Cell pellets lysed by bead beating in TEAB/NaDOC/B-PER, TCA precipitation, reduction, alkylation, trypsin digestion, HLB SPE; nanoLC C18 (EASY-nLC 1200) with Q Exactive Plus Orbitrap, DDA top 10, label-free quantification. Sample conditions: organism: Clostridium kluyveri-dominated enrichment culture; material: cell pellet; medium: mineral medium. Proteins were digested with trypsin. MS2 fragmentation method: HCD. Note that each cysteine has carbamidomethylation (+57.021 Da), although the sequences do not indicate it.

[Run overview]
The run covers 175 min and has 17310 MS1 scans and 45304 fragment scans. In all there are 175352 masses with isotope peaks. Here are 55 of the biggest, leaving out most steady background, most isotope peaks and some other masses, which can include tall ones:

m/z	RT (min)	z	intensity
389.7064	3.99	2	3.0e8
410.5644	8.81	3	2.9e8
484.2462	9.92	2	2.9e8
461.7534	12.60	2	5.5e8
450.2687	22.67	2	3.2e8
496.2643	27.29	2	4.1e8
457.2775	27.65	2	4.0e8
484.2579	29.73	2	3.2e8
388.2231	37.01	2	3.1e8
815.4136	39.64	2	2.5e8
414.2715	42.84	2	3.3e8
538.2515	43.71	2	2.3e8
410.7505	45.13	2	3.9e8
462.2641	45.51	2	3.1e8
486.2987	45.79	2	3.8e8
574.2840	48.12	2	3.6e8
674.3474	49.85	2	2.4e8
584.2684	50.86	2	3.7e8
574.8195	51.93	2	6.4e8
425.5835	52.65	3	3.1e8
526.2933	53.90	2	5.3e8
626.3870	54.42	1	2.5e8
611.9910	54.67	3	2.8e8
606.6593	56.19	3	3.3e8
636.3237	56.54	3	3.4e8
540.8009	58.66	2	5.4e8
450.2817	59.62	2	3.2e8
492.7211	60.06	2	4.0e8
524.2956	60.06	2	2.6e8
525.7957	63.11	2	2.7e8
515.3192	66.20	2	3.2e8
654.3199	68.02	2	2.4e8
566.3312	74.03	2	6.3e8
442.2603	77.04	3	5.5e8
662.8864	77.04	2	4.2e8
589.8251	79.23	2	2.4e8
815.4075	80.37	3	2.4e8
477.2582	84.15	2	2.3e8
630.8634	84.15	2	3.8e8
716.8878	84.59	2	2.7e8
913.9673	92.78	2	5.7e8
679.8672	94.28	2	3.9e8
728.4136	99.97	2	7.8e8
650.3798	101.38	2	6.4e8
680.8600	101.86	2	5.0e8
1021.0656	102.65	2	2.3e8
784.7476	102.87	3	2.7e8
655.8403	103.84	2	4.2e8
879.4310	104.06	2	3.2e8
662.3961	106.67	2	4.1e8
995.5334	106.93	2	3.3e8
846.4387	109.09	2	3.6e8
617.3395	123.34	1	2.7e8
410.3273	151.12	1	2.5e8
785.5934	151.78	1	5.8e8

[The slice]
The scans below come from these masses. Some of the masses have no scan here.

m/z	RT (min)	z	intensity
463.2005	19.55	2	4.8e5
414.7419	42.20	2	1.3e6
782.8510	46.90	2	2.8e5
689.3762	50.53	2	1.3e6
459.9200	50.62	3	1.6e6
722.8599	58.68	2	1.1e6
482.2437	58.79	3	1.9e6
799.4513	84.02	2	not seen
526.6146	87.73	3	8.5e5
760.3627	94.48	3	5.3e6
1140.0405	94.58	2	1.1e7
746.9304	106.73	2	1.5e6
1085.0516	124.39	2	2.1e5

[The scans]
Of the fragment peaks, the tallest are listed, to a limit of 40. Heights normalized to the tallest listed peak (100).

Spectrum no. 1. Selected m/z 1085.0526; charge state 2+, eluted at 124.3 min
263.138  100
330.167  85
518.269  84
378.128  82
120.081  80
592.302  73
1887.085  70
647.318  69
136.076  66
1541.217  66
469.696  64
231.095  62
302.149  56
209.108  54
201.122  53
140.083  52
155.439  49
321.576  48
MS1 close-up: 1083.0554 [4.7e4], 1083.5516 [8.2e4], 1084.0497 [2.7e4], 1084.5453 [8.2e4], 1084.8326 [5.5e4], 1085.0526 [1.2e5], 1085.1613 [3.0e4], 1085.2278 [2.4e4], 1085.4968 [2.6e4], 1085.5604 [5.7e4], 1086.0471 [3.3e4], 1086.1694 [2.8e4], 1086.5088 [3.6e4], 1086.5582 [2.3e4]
Fragment ions: 120.081 -> immonium F, 136.076 -> immonium Y, 263.138 -> b2, 330.167 -> internal VTE, 518.269 -> y4, 592.302 -> b5, 647.318 -> y5
Candidate: YVTEVIAEEVQFLEWGQK picked at isotope +1 (uncertain)

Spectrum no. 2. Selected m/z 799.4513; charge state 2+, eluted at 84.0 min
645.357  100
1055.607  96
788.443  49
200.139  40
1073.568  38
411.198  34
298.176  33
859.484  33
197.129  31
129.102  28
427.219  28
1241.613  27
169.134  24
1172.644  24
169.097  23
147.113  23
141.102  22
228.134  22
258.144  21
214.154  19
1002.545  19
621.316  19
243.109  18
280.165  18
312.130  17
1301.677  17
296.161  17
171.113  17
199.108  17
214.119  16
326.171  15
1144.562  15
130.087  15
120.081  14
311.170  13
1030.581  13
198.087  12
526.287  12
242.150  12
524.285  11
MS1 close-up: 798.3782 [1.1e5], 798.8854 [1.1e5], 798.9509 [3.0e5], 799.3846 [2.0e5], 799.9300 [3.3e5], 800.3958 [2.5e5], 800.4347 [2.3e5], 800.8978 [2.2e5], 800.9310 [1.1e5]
Fragment ions: 129.102 -> y1-H2O, 130.087 -> y1-NH3, 147.113 -> y1, 214.119 -> b2, 280.165 -> internal SIP-H2O, 298.176 -> internal SIP, 411.198 -> b4-H2O, 524.285 -> b5-H2O, 645.357 -> y6, 859.484 -> y8, 1055.607 -> y10
Candidate: VNQSIPVTIPSLSNK picked at isotope +1 (probable)

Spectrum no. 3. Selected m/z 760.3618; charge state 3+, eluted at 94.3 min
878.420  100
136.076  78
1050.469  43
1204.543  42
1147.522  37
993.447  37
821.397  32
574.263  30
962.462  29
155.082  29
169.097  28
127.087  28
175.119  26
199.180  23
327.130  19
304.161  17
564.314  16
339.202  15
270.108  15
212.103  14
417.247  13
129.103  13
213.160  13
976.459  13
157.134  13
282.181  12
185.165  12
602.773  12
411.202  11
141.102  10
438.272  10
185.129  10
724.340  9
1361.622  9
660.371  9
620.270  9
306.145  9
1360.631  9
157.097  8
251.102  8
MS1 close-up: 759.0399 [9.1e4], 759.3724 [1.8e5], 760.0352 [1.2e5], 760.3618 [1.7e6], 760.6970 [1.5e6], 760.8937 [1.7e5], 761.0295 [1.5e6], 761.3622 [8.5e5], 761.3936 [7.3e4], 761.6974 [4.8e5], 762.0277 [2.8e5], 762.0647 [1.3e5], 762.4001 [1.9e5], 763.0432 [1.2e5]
Fragment ions: 127.087 -> internal GP-CO, 129.103 -> internal GV-CO, 136.076 -> immonium Y, 141.102 -> internal PA-CO, 155.082 -> internal GP, 157.097 -> internal GV, 157.134 -> internal AI-CO, 169.097 -> internal PA, 175.119 -> y1, 185.129 -> internal AI, 212.103 -> internal GPG, 251.102 -> internal YS, 270.108 -> internal PGN[Deamidated], 282.181 -> internal PAI, 304.161 -> y2, 306.145 -> b3, 327.130 -> internal GPGN[Deamidated], 339.202 -> internal PAIG, 411.202 -> y6²⁺, 417.247 -> y3, 438.272 -> internal PAIGV, 564.314 -> y4, 574.263 -> y10²⁺, 602.773 -> y11²⁺, 620.270 -> b7-H2O, 724.340 -> y5, 821.397 -> y6, 878.420 -> y7, 993.447 -> y8, 1050.469 -> y9, 1147.522 -> y10, 1204.543 -> y11, 1360.631 -> y13
Candidate: AAYSSGTPAIGVGPGN[Deamidated]GPCFIER (secure)

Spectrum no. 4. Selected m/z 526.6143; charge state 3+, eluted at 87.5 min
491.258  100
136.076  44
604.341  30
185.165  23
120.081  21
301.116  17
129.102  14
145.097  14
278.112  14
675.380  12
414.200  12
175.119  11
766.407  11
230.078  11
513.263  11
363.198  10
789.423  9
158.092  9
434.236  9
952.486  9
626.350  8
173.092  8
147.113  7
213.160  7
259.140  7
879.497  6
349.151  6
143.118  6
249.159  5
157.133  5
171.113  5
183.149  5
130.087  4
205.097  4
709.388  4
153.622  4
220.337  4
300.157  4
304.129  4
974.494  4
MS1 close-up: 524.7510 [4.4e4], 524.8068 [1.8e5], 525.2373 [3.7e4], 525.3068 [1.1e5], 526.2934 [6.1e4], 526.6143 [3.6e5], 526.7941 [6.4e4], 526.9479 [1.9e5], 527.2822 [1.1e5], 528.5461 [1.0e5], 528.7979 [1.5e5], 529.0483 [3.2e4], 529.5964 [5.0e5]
Fragment ions: 136.076 -> immonium Y, 143.118 -> internal LG-CO, 158.092 -> y1-NH3, 171.113 -> internal LG, 175.119 -> y1, 185.165 -> a2, 213.160 -> b2, 230.078 -> internal ND, 259.140 -> y2-NH3, 278.112 -> internal YN, 300.157 -> internal DAI, 301.116 -> internal NDA, 349.151 -> internal YNA, 363.198 -> y3, 414.200 -> internal INDA, 434.236 -> y4, 491.258 -> y5, 513.263 -> b5, 604.341 -> y6, 626.350 -> b6, 675.380 -> y7, 789.423 -> p²⁺, 952.486 -> y9, 974.494 -> b9
Candidate: VINDAIYNALGASTR (secure)

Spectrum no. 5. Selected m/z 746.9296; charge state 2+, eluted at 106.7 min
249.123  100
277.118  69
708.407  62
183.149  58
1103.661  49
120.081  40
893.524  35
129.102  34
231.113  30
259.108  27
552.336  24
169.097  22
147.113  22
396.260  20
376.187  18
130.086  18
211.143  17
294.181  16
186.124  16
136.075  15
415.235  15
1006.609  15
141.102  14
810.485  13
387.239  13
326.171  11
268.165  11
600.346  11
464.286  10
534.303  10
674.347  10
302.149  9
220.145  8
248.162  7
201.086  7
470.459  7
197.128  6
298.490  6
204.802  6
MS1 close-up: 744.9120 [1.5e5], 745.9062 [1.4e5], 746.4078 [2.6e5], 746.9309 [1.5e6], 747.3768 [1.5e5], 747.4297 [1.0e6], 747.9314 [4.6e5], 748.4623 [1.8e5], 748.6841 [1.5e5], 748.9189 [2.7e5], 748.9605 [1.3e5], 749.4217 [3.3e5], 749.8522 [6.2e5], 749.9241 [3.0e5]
Fragment ions: 120.081 -> immonium F, 129.102 -> y1-H2O, 130.086 -> y1-NH3, 147.113 -> y1, 183.149 -> internal LP-CO, 186.124 -> internal GK, 211.143 -> internal LP, 249.123 -> a2, 259.108 -> b2-H2O, 268.165 -> internal PIG, 277.118 -> b2, 294.181 -> y2, 302.149 -> internal PFG, 396.260 -> internal PIGK, 415.235 -> internal PFGI, 464.286 -> y4, 552.336 -> y10²⁺, 708.407 -> y6, 893.524 -> y8, 1006.609 -> y9, 1103.661 -> y10
Candidate: EFLPIGKPFGIFK (secure)

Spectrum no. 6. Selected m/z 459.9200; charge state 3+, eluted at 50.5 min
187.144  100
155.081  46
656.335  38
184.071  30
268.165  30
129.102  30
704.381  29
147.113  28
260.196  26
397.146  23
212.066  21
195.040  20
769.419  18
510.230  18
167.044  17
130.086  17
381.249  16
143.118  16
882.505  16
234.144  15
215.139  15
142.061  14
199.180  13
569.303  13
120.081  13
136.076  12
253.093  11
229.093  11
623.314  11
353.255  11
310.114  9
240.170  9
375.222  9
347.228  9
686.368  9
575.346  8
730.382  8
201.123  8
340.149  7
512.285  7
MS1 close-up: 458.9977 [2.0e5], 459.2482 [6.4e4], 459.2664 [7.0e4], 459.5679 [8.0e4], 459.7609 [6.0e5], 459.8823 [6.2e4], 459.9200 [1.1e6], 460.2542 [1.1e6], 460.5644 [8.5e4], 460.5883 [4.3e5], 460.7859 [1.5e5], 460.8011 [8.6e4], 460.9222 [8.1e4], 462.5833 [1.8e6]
Fragment ions: 129.102 -> y1-H2O, 130.086 -> y1-NH3, 147.113 -> y1, 212.066 -> b2-NH3, 229.093 -> b2, 260.196 -> y2, 268.165 -> internal PGI, 310.114 -> internal GHD, 375.222 -> y3, 381.249 -> internal PGIL, 397.146 -> internal SGHD, 512.285 -> y4, 569.303 -> y5, 656.335 -> y6, 769.419 -> y7, 882.505 -> y8
Candidate: NNPGILISGHDLK (secure)

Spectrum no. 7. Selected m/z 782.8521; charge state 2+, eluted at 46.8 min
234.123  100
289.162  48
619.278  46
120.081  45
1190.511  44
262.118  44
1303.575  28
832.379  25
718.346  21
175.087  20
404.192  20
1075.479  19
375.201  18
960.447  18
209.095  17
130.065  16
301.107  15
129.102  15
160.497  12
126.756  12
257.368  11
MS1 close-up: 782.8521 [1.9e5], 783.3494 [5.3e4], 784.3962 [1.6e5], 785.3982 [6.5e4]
Fragment ions: 120.081 -> immonium F, 234.123 -> a2, 262.118 -> b2, 289.162 -> y2, 375.201 -> b3, 404.192 -> y3, 619.278 -> y5, 718.346 -> y6, 832.379 -> y7, 960.447 -> y8, 1075.479 -> y9, 1190.511 -> y10, 1303.575 -> y11
Candidate: NFIDDQNVSQDNR (secure)

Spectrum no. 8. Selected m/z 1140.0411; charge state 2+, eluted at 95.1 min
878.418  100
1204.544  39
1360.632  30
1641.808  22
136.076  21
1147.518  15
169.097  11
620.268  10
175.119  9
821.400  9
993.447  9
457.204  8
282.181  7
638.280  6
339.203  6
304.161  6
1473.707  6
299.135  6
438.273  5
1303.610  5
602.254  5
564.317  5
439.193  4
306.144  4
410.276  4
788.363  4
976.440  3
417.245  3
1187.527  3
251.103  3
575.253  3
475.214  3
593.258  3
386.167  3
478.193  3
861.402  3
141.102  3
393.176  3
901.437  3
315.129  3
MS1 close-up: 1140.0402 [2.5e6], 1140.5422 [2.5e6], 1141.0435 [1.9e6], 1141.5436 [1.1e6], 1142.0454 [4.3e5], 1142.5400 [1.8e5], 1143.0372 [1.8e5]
The same neutral mass as scan 3, at another charge. Shared peaks include that scan's y3, y4, y6, y7, y8, y10, y11 and y13.
Fragment ions: 136.076 -> immonium Y, 141.102 -> internal PA-CO, 169.097 -> internal PA, 175.119 -> y1, 251.103 -> internal YS, 282.181 -> internal PAI, 304.161 -> y2, 306.144 -> b3, 339.203 -> internal PAIG, 393.176 -> b4, 417.245 -> y3, 438.273 -> internal PAIGV, 564.317 -> y4, 620.268 -> b7-H2O, 638.280 -> b7, 788.363 -> b9-H2O, 821.400 -> y6, 861.402 -> y7-NH3, 878.418 -> y7, 901.437 -> b10-H2O, 993.447 -> y8, 1147.518 -> y10, 1187.527 -> y11-NH3, 1204.544 -> y11, 1303.610 -> y12, 1360.632 -> y13, 1473.707 -> y14, 1641.808 -> y16
Candidate: AAYSSGTPAIGVGPGN[Deamidated]GPCFIER (secure)

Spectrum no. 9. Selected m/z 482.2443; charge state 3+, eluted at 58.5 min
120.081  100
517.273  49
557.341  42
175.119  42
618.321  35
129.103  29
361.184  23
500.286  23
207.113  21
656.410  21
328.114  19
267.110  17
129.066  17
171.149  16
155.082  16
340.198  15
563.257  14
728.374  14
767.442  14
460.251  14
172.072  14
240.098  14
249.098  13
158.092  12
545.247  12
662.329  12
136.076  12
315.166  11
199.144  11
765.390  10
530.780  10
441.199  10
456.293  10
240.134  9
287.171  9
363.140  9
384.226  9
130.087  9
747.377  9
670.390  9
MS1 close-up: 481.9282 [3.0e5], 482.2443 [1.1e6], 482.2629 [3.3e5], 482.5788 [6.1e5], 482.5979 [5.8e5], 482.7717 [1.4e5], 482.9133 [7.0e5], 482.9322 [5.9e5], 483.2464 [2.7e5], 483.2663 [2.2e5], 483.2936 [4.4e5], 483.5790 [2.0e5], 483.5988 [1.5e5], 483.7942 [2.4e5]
Fragment ions: 120.081 -> immonium F, 158.092 -> y1-NH3, 175.119 -> y1, 249.098 -> b2-H2O, 267.110 -> b2, 315.166 -> internal GGLS, 361.184 -> y3, 363.140 -> b4-H2O, 460.251 -> y4, 517.273 -> y5, 563.257 -> b6-H2O, 618.321 -> y6, 662.329 -> b7-H2O, 747.377 -> y7-H2O, 765.390 -> y7
Candidate: EHGGLSVFTGVGER (secure)

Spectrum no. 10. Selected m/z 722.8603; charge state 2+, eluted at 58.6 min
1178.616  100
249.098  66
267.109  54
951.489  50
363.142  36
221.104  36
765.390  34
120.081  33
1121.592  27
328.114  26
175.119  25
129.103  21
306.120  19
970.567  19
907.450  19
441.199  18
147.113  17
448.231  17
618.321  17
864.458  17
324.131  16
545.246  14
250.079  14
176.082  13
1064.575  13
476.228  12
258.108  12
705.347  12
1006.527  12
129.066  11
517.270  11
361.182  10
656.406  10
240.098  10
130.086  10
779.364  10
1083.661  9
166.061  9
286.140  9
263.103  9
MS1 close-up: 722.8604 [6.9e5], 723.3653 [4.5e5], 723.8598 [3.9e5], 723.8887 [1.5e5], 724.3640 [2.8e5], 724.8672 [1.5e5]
Same neutral mass as scan 9, at another charge and at about the same time. Recurring here: scan 9's b2, y1, y3, y5, y6 and y7.
Fragment ions: 120.081 -> immonium F, 175.119 -> y1, 249.098 -> b2-H2O, 267.109 -> b2, 286.140 -> internal VGE, 306.120 -> b3-H2O, 324.131 -> b3, 361.182 -> y3, 363.142 -> b4-H2O, 476.228 -> b5-H2O, 517.270 -> y5, 618.321 -> y6, 765.390 -> y7, 864.458 -> y8, 951.489 -> y9, 1064.575 -> y10, 1121.592 -> y11, 1178.616 -> y12
Candidate: EHGGLSVFTGVGER (secure)

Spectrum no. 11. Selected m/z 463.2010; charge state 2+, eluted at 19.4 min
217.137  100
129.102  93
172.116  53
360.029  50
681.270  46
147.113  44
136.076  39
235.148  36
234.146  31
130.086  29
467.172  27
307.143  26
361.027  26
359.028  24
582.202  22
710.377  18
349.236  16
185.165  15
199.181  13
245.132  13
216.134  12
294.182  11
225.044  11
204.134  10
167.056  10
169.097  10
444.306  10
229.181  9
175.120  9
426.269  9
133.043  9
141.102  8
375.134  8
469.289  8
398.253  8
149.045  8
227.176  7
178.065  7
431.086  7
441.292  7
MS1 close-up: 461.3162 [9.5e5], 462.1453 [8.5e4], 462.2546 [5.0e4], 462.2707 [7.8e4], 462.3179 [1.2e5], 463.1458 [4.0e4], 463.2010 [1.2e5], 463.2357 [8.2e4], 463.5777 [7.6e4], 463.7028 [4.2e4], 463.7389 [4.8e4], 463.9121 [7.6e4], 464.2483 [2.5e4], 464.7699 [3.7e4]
Fragment ions: 129.102 -> y1-H2O, 130.086 -> y1-NH3, 133.043 -> immonium C(cam), 147.113 -> y1, 217.137 -> a2, 245.132 -> b2, 307.143 -> y2, 375.134 -> internal VDC, 467.172 -> y3, 582.202 -> y4, 681.270 -> y5
Candidate: MIVDCCK (secure)

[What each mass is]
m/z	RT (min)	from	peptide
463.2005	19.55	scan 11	MIVDCCK
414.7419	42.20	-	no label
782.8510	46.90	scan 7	NFIDDQNVSQDNR
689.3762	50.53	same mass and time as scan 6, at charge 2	NNPGILISGHDLK
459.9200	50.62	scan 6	NNPGILISGHDLK
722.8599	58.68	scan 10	EHGGLSVFTGVGER
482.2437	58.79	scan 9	EHGGLSVFTGVGER
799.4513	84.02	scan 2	VNQSIPVTIPSLSNK picked at isotope +1
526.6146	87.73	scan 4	VINDAIYNALGASTR
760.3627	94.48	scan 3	AAYSSGTPAIGVGPGN[Deamidated]GPCFIER
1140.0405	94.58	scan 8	AAYSSGTPAIGVGPGN[Deamidated]GPCFIER
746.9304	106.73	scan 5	EFLPIGKPFGIFK
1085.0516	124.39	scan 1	YVTEVIAEEVQFLEWGQK picked at isotope +1 (uncertain)